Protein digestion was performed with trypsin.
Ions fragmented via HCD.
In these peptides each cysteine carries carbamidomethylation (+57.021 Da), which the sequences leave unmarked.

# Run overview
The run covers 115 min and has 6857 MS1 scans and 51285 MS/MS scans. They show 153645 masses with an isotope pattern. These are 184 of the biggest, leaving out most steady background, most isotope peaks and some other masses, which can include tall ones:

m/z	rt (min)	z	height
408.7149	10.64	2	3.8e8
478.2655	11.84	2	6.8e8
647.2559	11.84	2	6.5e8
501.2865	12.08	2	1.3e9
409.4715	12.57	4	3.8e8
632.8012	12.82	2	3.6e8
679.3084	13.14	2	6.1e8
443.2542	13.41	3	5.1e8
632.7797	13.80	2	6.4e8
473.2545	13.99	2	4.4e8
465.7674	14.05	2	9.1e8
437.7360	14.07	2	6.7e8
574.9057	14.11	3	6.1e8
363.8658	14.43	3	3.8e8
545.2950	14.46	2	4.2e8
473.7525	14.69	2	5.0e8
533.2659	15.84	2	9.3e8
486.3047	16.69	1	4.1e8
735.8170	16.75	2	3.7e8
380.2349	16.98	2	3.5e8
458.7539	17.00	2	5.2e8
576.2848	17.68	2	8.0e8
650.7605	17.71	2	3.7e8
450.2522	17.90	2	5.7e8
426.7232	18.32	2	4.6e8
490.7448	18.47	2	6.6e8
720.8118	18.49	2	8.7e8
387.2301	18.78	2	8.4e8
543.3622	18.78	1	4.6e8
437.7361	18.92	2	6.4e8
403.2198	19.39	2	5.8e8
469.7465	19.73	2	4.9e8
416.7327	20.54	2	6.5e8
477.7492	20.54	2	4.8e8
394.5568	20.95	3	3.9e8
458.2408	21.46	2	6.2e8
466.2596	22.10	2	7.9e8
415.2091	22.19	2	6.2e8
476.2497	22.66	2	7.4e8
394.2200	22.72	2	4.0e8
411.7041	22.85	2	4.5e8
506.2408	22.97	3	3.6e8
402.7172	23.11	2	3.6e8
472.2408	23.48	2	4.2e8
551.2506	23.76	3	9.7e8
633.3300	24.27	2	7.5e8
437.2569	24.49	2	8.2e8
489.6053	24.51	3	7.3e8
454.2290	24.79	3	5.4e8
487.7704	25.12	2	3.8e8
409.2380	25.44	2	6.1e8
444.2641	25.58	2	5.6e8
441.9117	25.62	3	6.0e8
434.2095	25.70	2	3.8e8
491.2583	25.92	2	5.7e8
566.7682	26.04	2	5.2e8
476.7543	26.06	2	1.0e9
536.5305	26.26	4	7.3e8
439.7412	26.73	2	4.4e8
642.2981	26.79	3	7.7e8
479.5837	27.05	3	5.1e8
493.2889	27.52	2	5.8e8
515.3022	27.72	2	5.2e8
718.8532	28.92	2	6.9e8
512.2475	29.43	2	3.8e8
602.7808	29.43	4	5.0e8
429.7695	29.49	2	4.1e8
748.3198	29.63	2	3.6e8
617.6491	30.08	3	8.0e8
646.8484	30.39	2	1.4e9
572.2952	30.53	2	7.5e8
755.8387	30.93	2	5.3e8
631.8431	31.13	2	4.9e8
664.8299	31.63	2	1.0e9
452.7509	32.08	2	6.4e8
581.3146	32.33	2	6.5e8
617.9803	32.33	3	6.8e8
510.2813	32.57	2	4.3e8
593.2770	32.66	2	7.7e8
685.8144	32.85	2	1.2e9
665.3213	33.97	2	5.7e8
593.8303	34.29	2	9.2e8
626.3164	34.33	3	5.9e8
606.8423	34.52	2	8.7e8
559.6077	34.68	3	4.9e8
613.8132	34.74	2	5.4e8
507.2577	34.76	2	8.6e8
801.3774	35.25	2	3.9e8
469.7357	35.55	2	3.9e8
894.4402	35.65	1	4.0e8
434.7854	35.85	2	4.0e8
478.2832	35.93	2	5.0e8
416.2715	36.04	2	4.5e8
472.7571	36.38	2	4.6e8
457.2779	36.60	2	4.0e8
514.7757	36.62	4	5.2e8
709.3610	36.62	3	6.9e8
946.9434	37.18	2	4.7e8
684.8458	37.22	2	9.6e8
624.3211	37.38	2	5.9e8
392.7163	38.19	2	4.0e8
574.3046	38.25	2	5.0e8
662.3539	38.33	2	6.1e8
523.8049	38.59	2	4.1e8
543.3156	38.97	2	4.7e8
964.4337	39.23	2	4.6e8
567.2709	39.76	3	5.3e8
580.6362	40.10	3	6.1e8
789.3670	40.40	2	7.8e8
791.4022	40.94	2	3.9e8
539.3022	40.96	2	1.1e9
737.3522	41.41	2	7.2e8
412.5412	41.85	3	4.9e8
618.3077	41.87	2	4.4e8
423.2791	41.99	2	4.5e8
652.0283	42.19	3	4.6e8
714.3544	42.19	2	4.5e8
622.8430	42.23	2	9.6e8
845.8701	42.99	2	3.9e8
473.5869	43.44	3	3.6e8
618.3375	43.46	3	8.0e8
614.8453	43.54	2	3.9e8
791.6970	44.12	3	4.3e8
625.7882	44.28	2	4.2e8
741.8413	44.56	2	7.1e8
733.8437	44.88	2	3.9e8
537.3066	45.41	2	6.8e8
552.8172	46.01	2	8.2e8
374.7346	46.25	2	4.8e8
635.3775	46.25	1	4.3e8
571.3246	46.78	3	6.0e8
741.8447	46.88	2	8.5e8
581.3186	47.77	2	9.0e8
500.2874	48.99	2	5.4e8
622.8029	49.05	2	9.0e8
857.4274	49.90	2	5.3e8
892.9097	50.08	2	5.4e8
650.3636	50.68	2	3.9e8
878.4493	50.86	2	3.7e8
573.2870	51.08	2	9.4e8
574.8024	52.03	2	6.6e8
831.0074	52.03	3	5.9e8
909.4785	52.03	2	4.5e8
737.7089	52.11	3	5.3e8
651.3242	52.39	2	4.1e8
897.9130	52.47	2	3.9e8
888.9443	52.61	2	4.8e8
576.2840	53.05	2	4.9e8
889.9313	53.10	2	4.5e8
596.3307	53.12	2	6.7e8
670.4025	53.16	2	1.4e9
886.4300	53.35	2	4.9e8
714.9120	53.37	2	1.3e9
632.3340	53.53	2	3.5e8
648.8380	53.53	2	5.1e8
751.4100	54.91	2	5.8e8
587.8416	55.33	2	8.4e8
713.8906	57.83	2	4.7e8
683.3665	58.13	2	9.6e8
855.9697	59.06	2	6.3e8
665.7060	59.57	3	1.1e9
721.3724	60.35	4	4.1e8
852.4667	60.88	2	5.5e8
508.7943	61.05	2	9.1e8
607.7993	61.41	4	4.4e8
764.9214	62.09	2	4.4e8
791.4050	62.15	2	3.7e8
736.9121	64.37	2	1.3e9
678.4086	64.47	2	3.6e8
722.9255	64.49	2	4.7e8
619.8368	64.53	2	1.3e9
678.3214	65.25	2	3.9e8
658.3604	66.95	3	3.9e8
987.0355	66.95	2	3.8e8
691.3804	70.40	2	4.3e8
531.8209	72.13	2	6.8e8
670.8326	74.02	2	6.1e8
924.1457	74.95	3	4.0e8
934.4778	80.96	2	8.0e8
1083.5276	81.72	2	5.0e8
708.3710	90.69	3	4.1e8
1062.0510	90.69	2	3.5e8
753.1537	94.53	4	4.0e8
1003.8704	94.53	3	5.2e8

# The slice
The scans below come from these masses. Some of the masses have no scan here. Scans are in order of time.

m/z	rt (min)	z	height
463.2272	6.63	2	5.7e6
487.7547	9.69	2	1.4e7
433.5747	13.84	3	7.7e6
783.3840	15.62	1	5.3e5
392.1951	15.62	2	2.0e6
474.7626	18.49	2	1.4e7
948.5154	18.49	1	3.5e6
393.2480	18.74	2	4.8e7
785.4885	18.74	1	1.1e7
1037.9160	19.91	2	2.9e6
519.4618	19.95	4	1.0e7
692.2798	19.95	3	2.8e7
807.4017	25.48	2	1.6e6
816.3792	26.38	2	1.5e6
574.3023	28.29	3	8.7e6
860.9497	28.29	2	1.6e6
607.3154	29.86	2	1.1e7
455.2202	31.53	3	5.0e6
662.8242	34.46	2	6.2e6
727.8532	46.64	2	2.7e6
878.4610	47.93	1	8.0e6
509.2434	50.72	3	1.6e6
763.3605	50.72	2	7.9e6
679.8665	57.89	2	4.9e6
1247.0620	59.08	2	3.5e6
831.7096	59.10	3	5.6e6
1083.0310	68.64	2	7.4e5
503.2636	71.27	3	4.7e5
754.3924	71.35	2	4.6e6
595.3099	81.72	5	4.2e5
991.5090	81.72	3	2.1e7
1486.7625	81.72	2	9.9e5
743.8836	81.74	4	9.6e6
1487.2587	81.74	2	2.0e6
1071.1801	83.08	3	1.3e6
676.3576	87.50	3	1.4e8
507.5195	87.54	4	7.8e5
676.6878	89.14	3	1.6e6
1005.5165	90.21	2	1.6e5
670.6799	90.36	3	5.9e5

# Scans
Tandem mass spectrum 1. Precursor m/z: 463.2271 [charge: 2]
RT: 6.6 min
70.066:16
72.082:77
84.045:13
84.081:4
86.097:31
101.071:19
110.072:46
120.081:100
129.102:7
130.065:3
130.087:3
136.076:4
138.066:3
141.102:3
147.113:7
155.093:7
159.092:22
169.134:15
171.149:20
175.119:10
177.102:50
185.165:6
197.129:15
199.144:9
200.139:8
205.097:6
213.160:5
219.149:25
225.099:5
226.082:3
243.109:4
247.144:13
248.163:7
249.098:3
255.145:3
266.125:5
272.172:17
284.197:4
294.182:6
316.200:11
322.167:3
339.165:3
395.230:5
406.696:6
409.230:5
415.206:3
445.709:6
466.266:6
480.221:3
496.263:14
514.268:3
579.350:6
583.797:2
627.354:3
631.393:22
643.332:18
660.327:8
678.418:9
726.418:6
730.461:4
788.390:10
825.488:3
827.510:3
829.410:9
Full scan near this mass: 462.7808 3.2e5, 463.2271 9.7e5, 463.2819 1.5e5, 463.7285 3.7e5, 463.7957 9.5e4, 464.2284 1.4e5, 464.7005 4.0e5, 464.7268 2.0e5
Interpreted peaks:
84.045,immonium E-H2O
86.097,immonium L/I
101.071,immonium Q
110.072,immonium H
175.119,y1
249.098,b2-NH3
266.125,b2
514.268,y4-NH3
660.327,y5
788.390,y6
Candidate peptides:
  HQEEINR (good)
Likely co-fragmented peptide: VFVIAFTK (2+), giving y1 147.113, b2 247.144, y2 248.163, y3 395.230, y4 466.266, y5 579.350, y6 678.418, y7 825.488

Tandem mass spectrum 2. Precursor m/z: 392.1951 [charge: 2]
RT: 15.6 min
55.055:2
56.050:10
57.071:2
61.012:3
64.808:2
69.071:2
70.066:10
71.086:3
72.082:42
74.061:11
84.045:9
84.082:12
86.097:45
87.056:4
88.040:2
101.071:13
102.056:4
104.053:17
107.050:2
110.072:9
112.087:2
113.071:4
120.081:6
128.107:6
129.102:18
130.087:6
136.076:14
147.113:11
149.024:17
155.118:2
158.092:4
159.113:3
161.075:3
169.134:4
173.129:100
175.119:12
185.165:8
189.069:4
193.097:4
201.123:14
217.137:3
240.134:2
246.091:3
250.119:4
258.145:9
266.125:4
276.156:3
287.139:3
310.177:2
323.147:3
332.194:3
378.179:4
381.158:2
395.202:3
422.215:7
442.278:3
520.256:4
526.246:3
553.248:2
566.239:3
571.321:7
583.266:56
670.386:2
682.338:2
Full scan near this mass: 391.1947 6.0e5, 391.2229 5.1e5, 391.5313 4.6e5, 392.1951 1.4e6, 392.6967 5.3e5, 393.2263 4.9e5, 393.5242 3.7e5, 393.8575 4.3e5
Interpreted peaks:
72.082,immonium V
74.061,a1
104.053,immonium M
112.087,immonium R-NH3
136.076,immonium Y
158.092,y1-NH3
161.075,int GM-CO
173.129,a2
175.119,y1
189.069,int GM
201.123,b2
240.134,b3-H2O
246.091,int GMG
258.145,b3
378.179,y3-NH3
395.202,y3
526.246,y4
566.239,y5-NH3
583.266,y5
682.338,y6
Candidate peptides:
  TVGMGYR (firm)

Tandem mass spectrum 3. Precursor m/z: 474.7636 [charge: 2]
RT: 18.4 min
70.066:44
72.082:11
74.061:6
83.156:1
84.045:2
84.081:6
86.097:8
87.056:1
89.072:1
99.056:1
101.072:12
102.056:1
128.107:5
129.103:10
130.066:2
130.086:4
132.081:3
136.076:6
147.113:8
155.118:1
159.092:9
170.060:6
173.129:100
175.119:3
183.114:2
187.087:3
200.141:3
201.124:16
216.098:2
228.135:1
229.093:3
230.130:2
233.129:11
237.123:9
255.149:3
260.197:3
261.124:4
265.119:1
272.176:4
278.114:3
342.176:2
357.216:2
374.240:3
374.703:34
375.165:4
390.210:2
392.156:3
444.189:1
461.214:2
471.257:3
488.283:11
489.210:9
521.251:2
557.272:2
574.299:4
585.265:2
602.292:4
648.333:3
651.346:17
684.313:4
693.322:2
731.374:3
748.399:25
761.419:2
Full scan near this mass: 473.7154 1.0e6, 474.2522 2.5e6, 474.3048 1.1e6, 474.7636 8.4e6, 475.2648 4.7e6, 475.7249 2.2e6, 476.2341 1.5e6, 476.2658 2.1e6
Interpreted peaks:
70.066,immonium P
72.082,immonium V
74.061,a1
84.081,immonium K-NH3
86.097,immonium L/I
87.056,immonium N
129.103,y1-H2O
130.086,y1-NH3
136.076,immonium Y
147.113,y1
173.129,a2
183.114,b2-H2O
200.141,int NL-CO
201.124,b2
228.135,int NL
229.093,int NN
233.129,int PY-CO
260.197,y2
261.124,int PY
278.114,int YN
342.176,int NNL
357.216,y3-NH3
374.240,y3
374.703,y6++
375.165,int PYN
392.156,int YNN
471.257,y4-NH3
488.283,y4
489.210,int PYNN
557.272,b5-H2O
602.292,int PYNNL
651.346,y5
731.374,y6-NH3
748.399,y6
Candidate peptides:
  TVPYNNLK (firm)

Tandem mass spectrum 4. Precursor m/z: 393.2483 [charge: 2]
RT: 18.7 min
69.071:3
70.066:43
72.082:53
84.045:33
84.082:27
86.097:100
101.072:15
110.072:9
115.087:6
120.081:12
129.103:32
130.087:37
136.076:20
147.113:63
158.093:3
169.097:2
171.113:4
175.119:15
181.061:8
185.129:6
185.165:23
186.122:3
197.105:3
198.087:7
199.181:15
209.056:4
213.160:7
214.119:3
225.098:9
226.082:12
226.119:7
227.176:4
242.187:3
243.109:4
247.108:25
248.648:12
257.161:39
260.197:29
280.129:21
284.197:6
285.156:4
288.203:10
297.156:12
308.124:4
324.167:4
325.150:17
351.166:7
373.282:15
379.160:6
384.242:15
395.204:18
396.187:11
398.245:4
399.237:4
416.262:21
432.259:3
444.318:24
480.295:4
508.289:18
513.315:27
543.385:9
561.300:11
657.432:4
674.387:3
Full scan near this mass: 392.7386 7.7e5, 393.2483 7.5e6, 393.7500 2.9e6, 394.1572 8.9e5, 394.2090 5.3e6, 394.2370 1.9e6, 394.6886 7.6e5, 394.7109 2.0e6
Interpreted peaks:
72.082,immonium V
84.045,immonium Q-NH3
84.082,immonium K-NH3
86.097,immonium L/I
101.072,a1
129.103,y1-H2O
130.087,y1-NH3
147.113,y1
171.113,int VA
185.129,int AL
186.122,int NV-CO
199.181,int LI-CO
214.119,int NV
225.098,b2-H2O
226.082,b2-NH3
227.176,int LI
242.187,y2-H2O
243.109,b2
260.197,y2
284.197,int VAL
285.156,int NVA
324.167,b3-H2O
325.150,b3-NH3
373.282,y3
384.242,p-H2O++
395.204,b4-H2O
396.187,b4-NH3
444.318,y4
508.289,b5-H2O
543.385,y5
657.432,y6
Candidate peptides:
  QNVALIK (firm)

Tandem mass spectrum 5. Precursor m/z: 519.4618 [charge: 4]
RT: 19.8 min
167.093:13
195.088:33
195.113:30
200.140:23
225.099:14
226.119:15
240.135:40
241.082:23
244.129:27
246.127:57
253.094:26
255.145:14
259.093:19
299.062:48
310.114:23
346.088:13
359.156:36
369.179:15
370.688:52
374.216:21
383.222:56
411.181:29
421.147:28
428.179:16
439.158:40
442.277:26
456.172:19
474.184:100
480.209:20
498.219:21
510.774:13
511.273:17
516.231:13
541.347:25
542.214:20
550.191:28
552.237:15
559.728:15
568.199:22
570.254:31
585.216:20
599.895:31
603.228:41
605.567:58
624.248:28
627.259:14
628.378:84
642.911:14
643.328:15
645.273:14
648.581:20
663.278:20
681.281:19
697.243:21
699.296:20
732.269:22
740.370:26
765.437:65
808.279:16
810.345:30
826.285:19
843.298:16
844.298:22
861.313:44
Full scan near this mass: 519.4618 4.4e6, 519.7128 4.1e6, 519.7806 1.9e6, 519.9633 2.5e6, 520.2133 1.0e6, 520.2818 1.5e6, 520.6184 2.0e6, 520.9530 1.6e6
Interpreted peaks:
226.119,b2-H2O
244.129,b2
310.114,int GHD
346.088,int DDD
359.156,b3
439.158,int EGHD
456.172,b4-H2O
474.184,b4
516.231,int EEEK
552.237,y5-H2O
559.728,b9++
570.254,y5
585.216,b5-H2O
603.228,b5
605.567,b15+++
624.248,b10++
648.581,b16+++
663.278,y11-H2O++
681.281,y6-H2O
699.296,y6
732.269,b6
843.298,b7-H2O
861.313,b7
Candidate peptides:
  KDDDEEEKEEEEGHDEL (firm)

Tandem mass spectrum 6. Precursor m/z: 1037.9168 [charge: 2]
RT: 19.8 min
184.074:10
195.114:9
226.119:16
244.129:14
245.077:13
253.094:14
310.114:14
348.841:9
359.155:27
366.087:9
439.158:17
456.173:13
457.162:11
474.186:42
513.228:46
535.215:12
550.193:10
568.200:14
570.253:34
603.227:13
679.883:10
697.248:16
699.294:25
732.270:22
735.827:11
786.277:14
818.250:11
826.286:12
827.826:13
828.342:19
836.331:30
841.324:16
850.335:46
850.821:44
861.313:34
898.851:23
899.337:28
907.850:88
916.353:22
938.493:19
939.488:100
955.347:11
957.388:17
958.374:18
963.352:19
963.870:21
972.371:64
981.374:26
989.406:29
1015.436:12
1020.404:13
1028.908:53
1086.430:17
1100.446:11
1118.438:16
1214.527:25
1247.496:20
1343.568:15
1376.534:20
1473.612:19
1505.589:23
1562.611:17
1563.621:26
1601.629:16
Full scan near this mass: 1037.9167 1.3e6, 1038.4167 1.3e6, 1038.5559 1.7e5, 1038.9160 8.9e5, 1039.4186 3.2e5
The same neutral mass as scan 5, in a different charge state and at about the same time. Shared peaks include that scan's b2, b3, b4, b5, b6, b7, y5 and y6.
Interpreted peaks:
226.119,b2-H2O
244.129,b2
245.077,int DE
253.094,int HD
310.114,int GHD
359.155,b3
439.158,int EGHD
456.173,b4-H2O
457.162,b4-NH3
474.186,b4
513.228,y4
570.253,y5
603.227,b5
699.294,y6
732.270,b6
828.342,y7
841.324,b14-H2O++
850.335,b14++
861.313,b7
898.851,b15-H2O++
899.337,b15-NH3++
907.850,b15++
916.353,y15++
957.388,y8
963.352,b16-H2O++
963.870,b16-NH3++
972.371,b16++
989.406,b8
1028.908,p-H2O++
1086.430,y9
1100.446,b9-H2O
1118.438,b9
1214.527,y10
1247.496,b10
1343.568,y11
1376.534,b11
1505.589,b12
1562.611,b13
1563.621,b13 13C
1601.629,y13
Candidate peptides:
  KDDDEEEKEEEEGHDEL (firm)

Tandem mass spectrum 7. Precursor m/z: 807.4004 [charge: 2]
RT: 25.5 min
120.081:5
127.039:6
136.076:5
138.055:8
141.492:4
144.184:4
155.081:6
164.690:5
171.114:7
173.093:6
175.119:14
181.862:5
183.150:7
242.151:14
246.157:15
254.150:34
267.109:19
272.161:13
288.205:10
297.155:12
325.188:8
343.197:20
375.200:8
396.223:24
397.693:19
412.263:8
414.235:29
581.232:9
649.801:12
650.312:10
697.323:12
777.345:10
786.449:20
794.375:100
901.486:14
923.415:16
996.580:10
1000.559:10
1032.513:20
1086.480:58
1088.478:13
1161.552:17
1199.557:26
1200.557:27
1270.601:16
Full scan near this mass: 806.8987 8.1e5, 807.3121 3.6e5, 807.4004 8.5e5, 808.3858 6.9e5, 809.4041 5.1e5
Interpreted peaks:
136.076,immonium Y
155.081,b2-H2O
171.114,int VA
173.093,b2
175.119,y1
242.151,int VAA
254.150,b3-H2O
272.161,b3
325.188,b4-H2O
343.197,b4
396.223,b5-H2O
414.235,b5
697.323,y5
777.345,y6-NH3
794.375,y6
923.415,y7
1086.480,y8
1199.557,y9
1200.557,y9 13C
1270.601,y10
Candidate peptides:
  ATVAAIYEPPQHCR at M+1 (firm)

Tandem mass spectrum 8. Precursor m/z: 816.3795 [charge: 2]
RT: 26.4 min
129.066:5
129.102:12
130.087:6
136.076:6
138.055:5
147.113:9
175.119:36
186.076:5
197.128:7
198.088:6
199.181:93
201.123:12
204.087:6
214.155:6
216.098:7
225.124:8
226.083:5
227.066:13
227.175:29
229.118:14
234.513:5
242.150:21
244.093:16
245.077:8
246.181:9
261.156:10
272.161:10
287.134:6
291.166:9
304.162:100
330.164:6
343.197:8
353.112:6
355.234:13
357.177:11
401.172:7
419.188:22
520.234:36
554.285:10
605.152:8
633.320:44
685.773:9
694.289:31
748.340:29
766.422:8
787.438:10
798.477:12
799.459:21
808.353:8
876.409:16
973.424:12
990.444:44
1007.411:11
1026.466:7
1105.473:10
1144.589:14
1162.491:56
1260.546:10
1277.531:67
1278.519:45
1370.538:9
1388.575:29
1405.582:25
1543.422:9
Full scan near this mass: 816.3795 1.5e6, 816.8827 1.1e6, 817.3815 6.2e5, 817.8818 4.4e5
Interpreted peaks:
175.119,y1
199.181,a2
201.123,int DL-CO
214.155,int IQ-CO
216.098,int QD-CO
227.066,int DE-H2O
227.175,b2
229.118,int DL
242.150,int IQ
244.093,int QD
245.077,int DE
287.134,y2-NH3
304.162,y2
330.164,int DLT
355.234,b3
357.177,int IQD
401.172,y3-H2O
419.188,y3
520.234,y4
633.320,y5
694.289,y12-H2O++
748.340,y6
876.409,y7
973.424,y8-NH3
990.444,y8
1105.473,y9
1162.491,y10
1277.531,y11
1388.575,y12-NH3
1405.582,y12
Candidate peptides:
  LIQDGDNQDLTDER (firm)

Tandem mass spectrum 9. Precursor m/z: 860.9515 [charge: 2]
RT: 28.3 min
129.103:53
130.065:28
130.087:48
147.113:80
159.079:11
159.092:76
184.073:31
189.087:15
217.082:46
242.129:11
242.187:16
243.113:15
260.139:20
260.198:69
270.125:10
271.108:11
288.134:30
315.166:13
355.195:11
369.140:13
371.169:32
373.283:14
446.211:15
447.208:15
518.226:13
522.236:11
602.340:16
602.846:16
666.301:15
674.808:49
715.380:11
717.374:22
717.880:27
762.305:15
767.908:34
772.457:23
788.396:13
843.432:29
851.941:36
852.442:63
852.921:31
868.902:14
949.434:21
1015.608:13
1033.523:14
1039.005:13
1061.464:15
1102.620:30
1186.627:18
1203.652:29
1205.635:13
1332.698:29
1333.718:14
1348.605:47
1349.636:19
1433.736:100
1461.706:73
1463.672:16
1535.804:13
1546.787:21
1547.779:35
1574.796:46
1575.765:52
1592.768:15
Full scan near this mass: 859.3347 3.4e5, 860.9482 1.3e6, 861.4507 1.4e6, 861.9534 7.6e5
Interpreted peaks:
129.103,y1-H2O
130.087,y1-NH3
147.113,y1
159.092,immonium W
189.087,int TS
242.187,y2-H2O
260.139,a2
260.198,y2
270.125,b2-H2O
288.134,b2
371.169,b3-H2O
373.283,y3
518.226,b4
602.340,y12++
602.846,y12++ 13C
666.301,b13-NH3++
674.808,b13++
717.374,y14++
717.880,y14++ 13C
767.908,y15++
772.457,y8
851.941,p-H2O++
852.442,p-NH3++
949.434,b8
1015.608,y10
1102.620,y11
1186.627,y12-NH3
1203.652,y12
1332.698,y13
1348.605,b13
1433.736,y14
1461.706,b14
1546.787,a15
1547.779,a15 13C
1574.796,b15
Candidate peptides:
  WTTETSSRPSSGALLK (firm)

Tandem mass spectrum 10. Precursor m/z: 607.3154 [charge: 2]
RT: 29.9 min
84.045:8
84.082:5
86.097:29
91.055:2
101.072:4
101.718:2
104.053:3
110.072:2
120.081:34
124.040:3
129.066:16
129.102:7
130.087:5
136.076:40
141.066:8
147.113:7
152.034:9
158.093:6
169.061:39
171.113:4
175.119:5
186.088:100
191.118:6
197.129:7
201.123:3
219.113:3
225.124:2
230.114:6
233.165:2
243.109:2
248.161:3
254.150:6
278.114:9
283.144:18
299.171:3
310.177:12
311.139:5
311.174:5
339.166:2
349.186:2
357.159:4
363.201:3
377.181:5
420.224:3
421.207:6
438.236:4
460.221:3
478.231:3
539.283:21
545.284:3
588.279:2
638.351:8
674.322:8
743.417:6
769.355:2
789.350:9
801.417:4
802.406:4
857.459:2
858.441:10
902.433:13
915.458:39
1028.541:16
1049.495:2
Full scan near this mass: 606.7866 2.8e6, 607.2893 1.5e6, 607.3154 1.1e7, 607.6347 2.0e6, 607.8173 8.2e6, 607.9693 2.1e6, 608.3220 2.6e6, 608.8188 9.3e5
Interpreted peaks:
84.045,immonium Q-NH3
84.082,immonium K-NH3
86.097,immonium L/I
101.072,immonium Q
129.102,y1-H2O
130.087,y1-NH3
136.076,immonium Y
147.113,y1
158.093,a2
169.061,b2-NH3
171.113,int IG
186.088,b2
201.123,int VT
230.114,int TQ
278.114,int GGY
299.171,b3
310.177,y2
339.166,b4-NH3
377.181,int GGYV
420.224,y3-H2O
421.207,y3-NH3
438.236,y3
539.283,y4
638.351,y5
801.417,y6
858.441,y7
915.458,y8
1028.541,y9
Candidate peptides:
  GQIGGYVTQYK (firm)
Likely co-fragmented peptide: YFLDENQQR (2+), giving y1 175.119, b2 311.139, y5 674.322, y6 789.350, y7 902.433, y8 1049.495

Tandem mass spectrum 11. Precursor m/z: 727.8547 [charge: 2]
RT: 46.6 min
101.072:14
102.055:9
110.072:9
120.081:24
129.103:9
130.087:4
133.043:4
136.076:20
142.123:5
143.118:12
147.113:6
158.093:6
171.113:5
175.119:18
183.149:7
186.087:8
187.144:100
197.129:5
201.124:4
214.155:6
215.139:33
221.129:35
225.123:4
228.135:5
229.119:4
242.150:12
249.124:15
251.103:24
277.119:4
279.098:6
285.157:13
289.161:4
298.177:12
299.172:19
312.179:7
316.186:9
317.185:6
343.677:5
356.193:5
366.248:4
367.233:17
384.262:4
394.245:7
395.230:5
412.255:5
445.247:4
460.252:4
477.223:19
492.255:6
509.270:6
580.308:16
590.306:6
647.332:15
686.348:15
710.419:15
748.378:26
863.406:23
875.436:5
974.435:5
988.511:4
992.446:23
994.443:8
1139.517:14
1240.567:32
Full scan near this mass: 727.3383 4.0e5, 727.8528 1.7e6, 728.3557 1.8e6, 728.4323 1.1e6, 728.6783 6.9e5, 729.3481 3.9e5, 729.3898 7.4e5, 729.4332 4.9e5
Interpreted peaks:
102.055,immonium E
120.081,immonium F
143.118,int GI-CO
158.093,y1-NH3
171.113,int GI
175.119,y1
187.144,a2
197.129,b2-H2O
215.139,b2
221.129,int TF-CO
228.135,int GIG
249.124,int TF
277.119,int FE
289.161,y2
298.177,b3-H2O
316.186,b3
445.247,b4-H2O
477.223,y4
590.306,y5
647.332,y6
748.378,y7
863.406,y8
974.435,y9-H2O
992.446,y9
1139.517,y10
1240.567,y11
Candidate peptides:
  TITFEDTGIGMNR (firm)

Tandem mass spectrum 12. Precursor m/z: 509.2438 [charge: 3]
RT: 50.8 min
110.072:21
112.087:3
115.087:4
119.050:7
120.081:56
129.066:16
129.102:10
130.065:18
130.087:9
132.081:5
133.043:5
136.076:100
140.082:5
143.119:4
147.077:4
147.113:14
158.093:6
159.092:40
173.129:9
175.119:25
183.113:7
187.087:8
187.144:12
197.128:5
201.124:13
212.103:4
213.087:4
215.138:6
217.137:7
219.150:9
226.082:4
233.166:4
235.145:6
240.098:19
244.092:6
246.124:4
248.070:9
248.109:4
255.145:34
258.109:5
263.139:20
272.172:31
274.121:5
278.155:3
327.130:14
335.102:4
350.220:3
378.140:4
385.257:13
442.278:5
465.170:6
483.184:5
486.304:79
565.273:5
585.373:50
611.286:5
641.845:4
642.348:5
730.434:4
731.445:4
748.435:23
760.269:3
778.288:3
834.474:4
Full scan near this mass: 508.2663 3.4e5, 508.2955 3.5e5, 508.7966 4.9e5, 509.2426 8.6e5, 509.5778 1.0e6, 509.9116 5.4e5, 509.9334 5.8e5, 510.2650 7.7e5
Interpreted peaks:
112.087,immonium R-NH3
133.043,immonium C(cam)
136.076,immonium Y
158.093,y1-NH3
159.092,immonium W
173.129,int VT-CO
175.119,y1
183.113,int VT-H2O
187.144,int TI-CO
197.128,int TI-H2O
201.124,int VT
215.138,int TI
235.145,y4-NH3++
240.098,b2-H2O
246.124,int SW-CO
248.070,int SC
255.145,y2-NH3
258.109,b2
263.139,int YV
272.172,y2
274.121,int SW
327.130,b3-H2O
335.102,int SCS
385.257,y3
486.304,y4
585.373,y5
748.435,y6
760.269,b6-H2O
778.288,b6
Candidate peptides:
  EQSCSWYVTIPR (firm)

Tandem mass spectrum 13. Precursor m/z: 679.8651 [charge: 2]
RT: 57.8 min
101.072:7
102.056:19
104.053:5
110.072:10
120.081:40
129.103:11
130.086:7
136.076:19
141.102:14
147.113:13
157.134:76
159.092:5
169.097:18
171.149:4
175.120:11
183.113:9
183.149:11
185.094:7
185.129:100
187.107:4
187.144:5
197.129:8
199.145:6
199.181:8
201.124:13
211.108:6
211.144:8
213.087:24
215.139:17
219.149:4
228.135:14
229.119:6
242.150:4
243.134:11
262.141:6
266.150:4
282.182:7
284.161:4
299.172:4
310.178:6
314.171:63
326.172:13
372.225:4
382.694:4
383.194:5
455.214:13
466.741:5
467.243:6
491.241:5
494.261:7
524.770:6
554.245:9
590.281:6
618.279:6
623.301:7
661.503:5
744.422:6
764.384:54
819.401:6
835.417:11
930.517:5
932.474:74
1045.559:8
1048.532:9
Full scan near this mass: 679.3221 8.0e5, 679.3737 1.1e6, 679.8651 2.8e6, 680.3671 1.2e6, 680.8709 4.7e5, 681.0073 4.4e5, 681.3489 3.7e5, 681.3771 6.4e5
Interpreted peaks:
102.056,immonium E
129.103,y1-H2O
130.086,y1-NH3
136.076,immonium Y
141.102,int PA-CO
147.113,y1
157.134,a2
169.097,int PA
183.149,int LP-CO
185.129,b2
201.124,int LD-CO
211.144,int LP
215.139,int LE-CO
229.119,int LD
243.134,int LE
266.150,int PAP
282.182,int LPA
310.178,y2
314.171,b3
326.172,int PLD
382.694,y6++
455.214,int PLDE
466.741,y8++
494.261,int PAPLD
554.245,y4
618.279,int PLDEY
623.301,int PAPLDE
764.384,y6
835.417,y7
932.474,y8
1045.559,y9
Candidate peptides:
  ALELPAPLDEYK (firm)

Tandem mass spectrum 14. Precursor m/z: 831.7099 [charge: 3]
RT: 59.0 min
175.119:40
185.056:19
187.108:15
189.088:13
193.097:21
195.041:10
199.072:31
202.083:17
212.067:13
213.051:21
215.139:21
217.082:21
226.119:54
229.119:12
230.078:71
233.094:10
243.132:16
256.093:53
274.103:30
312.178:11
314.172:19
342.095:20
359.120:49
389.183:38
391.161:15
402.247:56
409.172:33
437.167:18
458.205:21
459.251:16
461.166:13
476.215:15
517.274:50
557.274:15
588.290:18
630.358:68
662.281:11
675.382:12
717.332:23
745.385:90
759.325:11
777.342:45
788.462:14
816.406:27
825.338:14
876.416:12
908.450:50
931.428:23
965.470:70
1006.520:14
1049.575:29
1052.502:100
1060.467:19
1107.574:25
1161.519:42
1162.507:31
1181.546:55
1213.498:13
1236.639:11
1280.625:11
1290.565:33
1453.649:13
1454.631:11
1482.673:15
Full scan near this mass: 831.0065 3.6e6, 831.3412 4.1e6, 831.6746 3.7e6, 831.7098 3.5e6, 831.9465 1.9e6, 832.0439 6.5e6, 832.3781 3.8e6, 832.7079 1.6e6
Interpreted peaks:
175.119,y1
187.108,int SV
189.088,a2
199.072,b2-H2O
217.082,b2
226.119,int PQ
229.119,int VE
256.093,b3-H2O
274.103,b3
389.183,int YPQ
402.247,y3
409.172,a4
437.167,b4
476.215,int PQYS
517.274,y4
630.358,y5
662.281,b6
745.385,y6
825.338,b7
908.450,y7
965.470,y8
1052.502,y9
1181.546,y10
1213.498,b11
1280.625,y11
1482.673,y13
Candidate peptides:
  DTGYPQYSVSDVESGYDIDNIR (firm)
Likely co-fragmented peptide: DNEFMTADNYETEDVEEFHR (3+), giving b2 230.078, y2 312.178, b3 359.120, y4 588.290, y5 717.332, y6 816.406, y7 931.428, y8 1060.467, y9 1161.519, y10 1290.565

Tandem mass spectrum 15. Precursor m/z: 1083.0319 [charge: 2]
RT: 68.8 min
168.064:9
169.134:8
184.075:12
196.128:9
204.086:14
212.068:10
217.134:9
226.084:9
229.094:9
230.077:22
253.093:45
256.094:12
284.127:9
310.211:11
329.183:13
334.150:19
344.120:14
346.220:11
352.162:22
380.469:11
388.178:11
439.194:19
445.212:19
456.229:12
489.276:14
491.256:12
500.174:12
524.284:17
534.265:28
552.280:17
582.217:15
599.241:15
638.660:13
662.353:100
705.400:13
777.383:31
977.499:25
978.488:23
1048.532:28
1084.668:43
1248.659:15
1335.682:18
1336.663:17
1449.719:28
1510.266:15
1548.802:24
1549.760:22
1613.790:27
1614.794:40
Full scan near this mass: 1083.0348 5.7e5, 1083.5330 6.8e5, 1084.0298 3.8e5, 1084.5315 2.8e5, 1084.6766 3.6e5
Interpreted peaks:
212.068,b2-H2O
230.077,b2
329.183,y3-H2O
344.120,b3
445.212,int PFAE
500.174,b5-H2O
599.241,b6-H2O
662.353,y6
777.383,y7
977.499,y9
1048.532,y10
1248.659,y12
1335.682,y13
1449.719,y14
1548.802,y15
Candidate peptides:
  DNNSSVVNSSLASIDPFAEAK (good)

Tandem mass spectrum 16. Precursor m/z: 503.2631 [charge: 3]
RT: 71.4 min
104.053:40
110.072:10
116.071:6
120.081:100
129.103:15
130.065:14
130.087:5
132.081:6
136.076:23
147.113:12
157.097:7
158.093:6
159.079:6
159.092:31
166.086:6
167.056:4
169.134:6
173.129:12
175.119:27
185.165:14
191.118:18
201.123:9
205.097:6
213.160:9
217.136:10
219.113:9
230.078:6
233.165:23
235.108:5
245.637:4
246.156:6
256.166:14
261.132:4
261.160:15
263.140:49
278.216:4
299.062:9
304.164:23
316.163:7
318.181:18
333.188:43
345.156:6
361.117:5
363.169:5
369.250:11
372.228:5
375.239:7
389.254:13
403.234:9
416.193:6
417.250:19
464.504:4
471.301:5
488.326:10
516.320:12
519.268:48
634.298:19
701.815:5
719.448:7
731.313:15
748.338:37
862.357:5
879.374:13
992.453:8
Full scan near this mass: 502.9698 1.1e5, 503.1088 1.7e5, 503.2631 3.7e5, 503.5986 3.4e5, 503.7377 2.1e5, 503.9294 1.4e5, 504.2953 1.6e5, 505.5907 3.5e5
Interpreted peaks:
104.053,immonium M
120.081,immonium F
129.103,int GV-CO
157.097,int GV
158.093,y1-NH3
159.092,immonium W
175.119,y1
185.165,int VL-CO
205.097,int FG
213.160,int VL
230.078,int ND
233.165,a2
246.156,y2
256.166,int GVV
261.160,b2
304.164,int FGV
316.163,y3-NH3
318.181,b3
333.188,y3
345.156,int WSA
361.117,int MND
369.250,int GVVL
389.254,a4
403.234,int FGVV
417.250,b4
488.326,a5
516.320,b5
519.268,y4
634.298,y5
731.313,y6-NH3
748.338,y6
862.357,y7-NH3
879.374,y7
Candidate peptides:
  IFGVVLMNDWSAR (firm)

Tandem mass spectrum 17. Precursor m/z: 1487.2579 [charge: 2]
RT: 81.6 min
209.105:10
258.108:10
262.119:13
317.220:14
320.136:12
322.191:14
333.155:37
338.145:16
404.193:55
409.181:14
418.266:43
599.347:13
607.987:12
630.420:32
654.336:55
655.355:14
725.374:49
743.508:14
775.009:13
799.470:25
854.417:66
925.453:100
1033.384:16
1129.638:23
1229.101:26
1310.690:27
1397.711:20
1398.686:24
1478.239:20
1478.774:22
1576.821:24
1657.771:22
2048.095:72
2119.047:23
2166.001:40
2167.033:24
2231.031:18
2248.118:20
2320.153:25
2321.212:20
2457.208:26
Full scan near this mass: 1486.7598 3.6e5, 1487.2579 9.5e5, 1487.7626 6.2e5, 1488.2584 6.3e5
Interpreted peaks:
209.105,int HA
262.119,b2
317.220,y3
320.136,int HAE-H2O
333.155,b3
338.145,int HAE
404.193,b4
409.181,int HAEA
418.266,y4
630.420,y6
654.336,b6
725.374,b7
743.508,y7
854.417,b8
925.453,b9
1229.101,b22++
1478.239,p-H2O++
1576.821,y14
1657.771,b15
2231.031,b20
2320.153,y21
Candidate peptides:
  NFAAIHAEAPEFVEMSVEQ(deam)EILVTGIK (tentative)
  NFAAIHAEAPEFVEMSVEQEILVTGIK at M+1 (speculative)

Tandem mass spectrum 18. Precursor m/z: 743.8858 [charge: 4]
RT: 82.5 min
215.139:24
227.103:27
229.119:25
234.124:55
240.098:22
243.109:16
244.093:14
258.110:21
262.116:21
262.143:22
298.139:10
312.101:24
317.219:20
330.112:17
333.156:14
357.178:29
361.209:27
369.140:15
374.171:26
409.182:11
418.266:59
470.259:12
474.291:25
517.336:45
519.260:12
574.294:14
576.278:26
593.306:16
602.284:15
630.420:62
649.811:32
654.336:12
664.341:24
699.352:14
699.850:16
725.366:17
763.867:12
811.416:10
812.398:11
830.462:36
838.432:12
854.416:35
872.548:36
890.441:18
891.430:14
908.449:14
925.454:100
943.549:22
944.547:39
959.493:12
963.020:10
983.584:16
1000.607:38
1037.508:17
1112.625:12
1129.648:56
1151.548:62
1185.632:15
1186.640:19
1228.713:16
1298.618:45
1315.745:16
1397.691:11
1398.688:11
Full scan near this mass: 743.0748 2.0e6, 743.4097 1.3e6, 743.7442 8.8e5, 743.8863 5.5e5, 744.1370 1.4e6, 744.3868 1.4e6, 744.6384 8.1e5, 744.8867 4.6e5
Interpreted peaks:
227.103,int PE
229.119,int VE
234.124,a2
240.098,int EQ-H2O
258.110,int EQ
262.116,b2
298.139,int EAP
317.219,y3
333.156,b3
357.178,int VEQ
374.171,int PEF
409.182,int HAEA
418.266,y4
517.336,y5
576.278,b11++
602.284,int PEFVE
630.420,y6
649.811,b12++
654.336,b6
699.352,b13++
699.850,b13++ 13C
725.366,b7
763.867,b14++
854.416,b8
872.548,y8
925.454,b9
983.584,y9-NH3
1000.607,y9
1112.625,y10-NH3
1129.648,y10
1151.548,b11
1228.713,y11
1298.618,b12
1315.745,y12
1397.691,b13
1398.688,b13 13C
Candidate peptides:
  NFAAIHAEAPEFVEMSVEQEILVTGIK (firm)

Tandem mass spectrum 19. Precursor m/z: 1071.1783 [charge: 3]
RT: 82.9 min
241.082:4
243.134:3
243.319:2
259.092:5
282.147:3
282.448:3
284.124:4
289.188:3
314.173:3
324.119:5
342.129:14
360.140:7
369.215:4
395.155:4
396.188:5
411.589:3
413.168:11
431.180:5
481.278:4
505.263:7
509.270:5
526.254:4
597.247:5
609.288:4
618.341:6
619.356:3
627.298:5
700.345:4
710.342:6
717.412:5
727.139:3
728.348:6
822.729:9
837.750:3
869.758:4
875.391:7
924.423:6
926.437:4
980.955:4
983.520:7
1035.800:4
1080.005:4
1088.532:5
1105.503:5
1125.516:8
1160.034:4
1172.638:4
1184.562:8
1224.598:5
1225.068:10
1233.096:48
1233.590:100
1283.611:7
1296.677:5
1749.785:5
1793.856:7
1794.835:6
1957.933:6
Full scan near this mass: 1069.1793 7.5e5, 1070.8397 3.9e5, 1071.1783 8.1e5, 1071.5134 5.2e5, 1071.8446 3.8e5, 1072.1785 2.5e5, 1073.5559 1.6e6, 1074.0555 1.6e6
Interpreted peaks:
241.082,b2-H2O
259.092,b2
282.147,int PPS
289.188,y3
342.129,b3-H2O
360.140,b3
396.188,int PPSN
413.168,b4-H2O
431.180,b4
505.263,y5
509.270,int PPSNI
526.254,b5-H2O
618.341,y6
627.298,b6-H2O
717.412,y7
728.348,b7-H2O
983.520,y9
1184.562,y21++
1233.096,y22++
1233.590,y22++ 13C
1283.611,y23++
1793.856,y16
Candidate peptides:
  EETALTTPPSNIYGNFDETFHEVLSEAAK at M+1 (good)

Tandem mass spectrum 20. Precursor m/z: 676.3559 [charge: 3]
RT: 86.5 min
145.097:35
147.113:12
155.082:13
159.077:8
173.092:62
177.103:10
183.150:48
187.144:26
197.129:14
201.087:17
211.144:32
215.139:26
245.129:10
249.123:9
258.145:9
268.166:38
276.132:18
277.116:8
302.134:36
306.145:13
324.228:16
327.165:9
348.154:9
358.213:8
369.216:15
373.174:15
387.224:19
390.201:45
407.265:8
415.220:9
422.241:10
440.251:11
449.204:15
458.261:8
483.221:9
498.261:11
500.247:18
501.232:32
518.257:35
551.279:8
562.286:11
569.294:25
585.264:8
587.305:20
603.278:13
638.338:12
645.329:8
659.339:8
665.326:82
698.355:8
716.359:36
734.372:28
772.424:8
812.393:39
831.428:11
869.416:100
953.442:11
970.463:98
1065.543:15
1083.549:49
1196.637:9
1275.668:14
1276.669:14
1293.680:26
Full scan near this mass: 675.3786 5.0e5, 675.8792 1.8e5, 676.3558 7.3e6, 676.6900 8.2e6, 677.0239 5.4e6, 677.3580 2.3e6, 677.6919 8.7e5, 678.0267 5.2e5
Interpreted peaks:
145.097,a2
147.113,y1
155.082,b2-H2O
159.077,int TG
173.092,b2
183.150,int PI-CO
187.144,int TI-CO
197.129,int TI-H2O
201.087,int AE
211.144,int PI
215.139,int TI
245.129,int FP
258.145,y2-H2O
268.166,b3-H2O
276.132,int FQ
302.134,int TAE
306.145,int TGF
324.228,int PIL
348.154,int AEF
358.213,int FPI
369.216,b4-H2O
373.174,y3-NH3
387.224,b4
390.201,y3
415.220,int ITAE
440.251,b5-H2O
449.204,int TAEF
458.261,b5
500.247,y4-H2O
501.232,y4-NH3
518.257,y4
569.294,b6-H2O
587.305,b6
638.338,y11-H2O++
665.326,y5
716.359,b7-H2O
734.372,b7
812.393,y6
831.428,b8
869.416,y7
953.442,y8-NH3
970.463,y8
1065.543,y9-H2O
1083.549,y9
1196.637,y10
1275.668,y11-H2O
1276.669,y11-NH3
1293.680,y11
Candidate peptides:
  ATITAEFPILTGFFQNEK (firm)

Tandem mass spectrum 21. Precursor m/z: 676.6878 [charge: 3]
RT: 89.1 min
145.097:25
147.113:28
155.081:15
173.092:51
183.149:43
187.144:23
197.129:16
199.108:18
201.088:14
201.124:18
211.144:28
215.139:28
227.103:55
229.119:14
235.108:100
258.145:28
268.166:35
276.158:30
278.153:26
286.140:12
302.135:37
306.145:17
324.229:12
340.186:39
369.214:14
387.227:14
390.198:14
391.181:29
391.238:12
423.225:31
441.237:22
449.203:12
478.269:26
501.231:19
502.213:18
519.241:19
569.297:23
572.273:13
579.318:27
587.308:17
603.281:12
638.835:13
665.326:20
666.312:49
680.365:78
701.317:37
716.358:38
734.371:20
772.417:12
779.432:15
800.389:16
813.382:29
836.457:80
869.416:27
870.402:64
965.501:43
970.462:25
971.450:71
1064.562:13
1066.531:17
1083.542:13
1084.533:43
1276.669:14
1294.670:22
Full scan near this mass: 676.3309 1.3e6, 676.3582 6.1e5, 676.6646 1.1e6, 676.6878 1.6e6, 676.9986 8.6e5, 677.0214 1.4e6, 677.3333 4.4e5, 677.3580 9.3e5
Relative to scan 20, the neutral mass is about 1.00 Da heavier. Shared peaks include scan 20's b2, b4, b6, b7 and y1. Shifted by that mass: that scan's y4 to 519.241, y5 to 666.312, y6 to 813.382, y7 to 870.402, y8 to 971.450.
Interpreted peaks:
145.097,a2
147.113,y1
155.081,b2-H2O
173.092,b2
183.149,int PI-CO
187.144,int TI-CO
197.129,int TI-H2O
201.088,int AE
211.144,int PI
215.139,int TI
258.145,y2-H2O
268.166,b3-H2O
276.158,y2
302.135,int TAE
306.145,int TGF
324.229,int PIL
369.214,b4-H2O
387.227,b4
391.181,y3
449.203,int TAEF
501.231,y4-H2O
502.213,y4-NH3
519.241,y4
569.297,b6-H2O
587.308,b6
638.835,y11-H2O++
666.312,y5
716.358,b7-H2O
734.371,b7
813.382,y6
870.402,y7
971.450,y8
1066.531,y9-H2O
1084.533,y9
1276.669,y11-H2O
1294.670,y11
Candidate peptides:
  ATITAEFPILTGFFQN(deam)EK (good)
  ATITAEFPILTGFFQ(deam)NEK (speculative)

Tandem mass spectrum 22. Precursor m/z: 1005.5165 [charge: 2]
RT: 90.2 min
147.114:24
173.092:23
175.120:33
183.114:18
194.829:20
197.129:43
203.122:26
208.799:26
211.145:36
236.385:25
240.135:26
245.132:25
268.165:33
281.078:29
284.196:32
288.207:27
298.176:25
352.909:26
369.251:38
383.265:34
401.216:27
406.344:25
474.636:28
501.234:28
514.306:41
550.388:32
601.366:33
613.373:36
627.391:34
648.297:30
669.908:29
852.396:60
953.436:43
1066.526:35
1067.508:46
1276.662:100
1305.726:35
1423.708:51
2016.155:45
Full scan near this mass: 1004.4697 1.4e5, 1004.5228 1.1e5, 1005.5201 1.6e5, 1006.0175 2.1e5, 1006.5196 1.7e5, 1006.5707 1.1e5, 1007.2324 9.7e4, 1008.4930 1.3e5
Against scan 20, this peptide measures about 17.03 Da lighter. The peaks in common include scan 20's b2 and y1. Shifted by that mass: scan 20's y4 to 501.234, y5 to 648.297, y7 to 852.396, y8 to 953.436, y9 to 1066.526.
Interpreted peaks:
147.114,y1
173.092,b2
268.165,b3-H2O
501.234,y4
648.297,y5
852.396,y7
953.436,y8
1066.526,y9
1276.662,y11
1423.708,y12
Candidate peptides:
  ATITAEFPILTGFFQN(-nh3)EK (tentative)
  ATITAEFPILTGFFQ(-nh3)NEK (speculative)

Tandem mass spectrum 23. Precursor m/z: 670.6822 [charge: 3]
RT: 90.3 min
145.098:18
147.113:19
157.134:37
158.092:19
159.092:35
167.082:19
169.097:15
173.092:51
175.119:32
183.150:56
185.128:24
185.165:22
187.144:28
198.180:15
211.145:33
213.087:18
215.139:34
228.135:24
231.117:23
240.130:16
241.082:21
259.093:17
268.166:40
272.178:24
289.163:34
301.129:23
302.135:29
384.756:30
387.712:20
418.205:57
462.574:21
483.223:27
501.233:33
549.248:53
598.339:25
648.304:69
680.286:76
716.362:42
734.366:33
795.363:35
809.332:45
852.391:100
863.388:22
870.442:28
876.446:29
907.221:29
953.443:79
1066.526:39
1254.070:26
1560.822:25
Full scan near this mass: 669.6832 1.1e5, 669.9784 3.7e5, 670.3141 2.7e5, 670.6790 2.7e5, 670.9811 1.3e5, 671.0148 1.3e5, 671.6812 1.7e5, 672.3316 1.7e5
Against scan 20, this peptide measures about 17.02 Da lighter. Recurring here: that scan's b2, b7 and y1. Shifted by that mass: that scan's y4 to 501.233, y5 to 648.304, y6 to 795.363, y7 to 852.391, y8 to 953.443.
Interpreted peaks:
145.098,a2
147.113,y1
173.092,b2
268.166,b3-H2O
302.135,int TAE
483.223,y4-H2O
501.233,y4
648.304,y5
716.362,b7-H2O
734.366,b7
795.363,y6
852.391,y7
953.443,y8
1066.526,y9
Candidate peptides:
  ATITAEFPILTGFFQN(-nh3)EK (tentative)
  ATITAEFPILTGFFQ(-nh3)NEK (speculative)

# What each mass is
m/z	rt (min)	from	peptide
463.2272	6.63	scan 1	HQEEINR
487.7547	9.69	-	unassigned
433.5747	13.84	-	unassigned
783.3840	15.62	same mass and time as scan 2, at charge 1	TVGMGYR
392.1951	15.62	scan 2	TVGMGYR
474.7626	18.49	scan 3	TVPYNNLK
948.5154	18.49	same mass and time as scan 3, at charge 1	TVPYNNLK
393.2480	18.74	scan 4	QNVALIK
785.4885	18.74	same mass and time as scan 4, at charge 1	QNVALIK
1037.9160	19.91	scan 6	KDDDEEEKEEEEGHDEL
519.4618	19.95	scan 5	KDDDEEEKEEEEGHDEL
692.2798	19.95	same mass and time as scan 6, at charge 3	KDDDEEEKEEEEGHDEL
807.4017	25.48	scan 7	ATVAAIYEPPQHCR at M+1
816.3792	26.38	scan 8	LIQDGDNQDLTDER
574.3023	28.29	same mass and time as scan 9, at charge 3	WTTETSSRPSSGALLK
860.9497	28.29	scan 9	WTTETSSRPSSGALLK
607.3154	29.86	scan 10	GQIGGYVTQYK
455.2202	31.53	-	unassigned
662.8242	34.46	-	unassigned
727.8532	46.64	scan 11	TITFEDTGIGMNR
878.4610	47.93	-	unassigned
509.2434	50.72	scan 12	EQSCSWYVTIPR
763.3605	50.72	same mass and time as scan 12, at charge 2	EQSCSWYVTIPR
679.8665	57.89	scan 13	ALELPAPLDEYK
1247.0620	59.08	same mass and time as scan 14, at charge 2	DTGYPQYSVSDVESGYDIDNIR
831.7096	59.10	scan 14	DTGYPQYSVSDVESGYDIDNIR
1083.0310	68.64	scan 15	DNNSSVVNSSLASIDPFAEAK
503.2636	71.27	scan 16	IFGVVLMNDWSAR
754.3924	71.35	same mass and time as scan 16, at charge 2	IFGVVLMNDWSAR
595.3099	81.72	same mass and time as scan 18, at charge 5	NFAAIHAEAPEFVEMSVEQEILVTGIK
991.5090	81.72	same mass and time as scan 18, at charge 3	NFAAIHAEAPEFVEMSVEQEILVTGIK
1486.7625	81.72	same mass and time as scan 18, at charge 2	NFAAIHAEAPEFVEMSVEQEILVTGIK
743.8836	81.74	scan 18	NFAAIHAEAPEFVEMSVEQEILVTGIK
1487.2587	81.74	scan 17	NFAAIHAEAPEFVEMSVEQ(deam)EILVTGIK (only a guess)
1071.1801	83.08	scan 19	EETALTTPPSNIYGNFDETFHEVLSEAAK at M+1
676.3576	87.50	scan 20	ATITAEFPILTGFFQNEK
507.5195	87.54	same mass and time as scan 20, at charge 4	ATITAEFPILTGFFQNEK
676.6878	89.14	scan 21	ATITAEFPILTGFFQN(deam)EK (site uncertain)
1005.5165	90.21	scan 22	ATITAEFPILTGFFQN(-nh3)EK (uncertain)
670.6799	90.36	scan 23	ATITAEFPILTGFFQN(-nh3)EK (uncertain)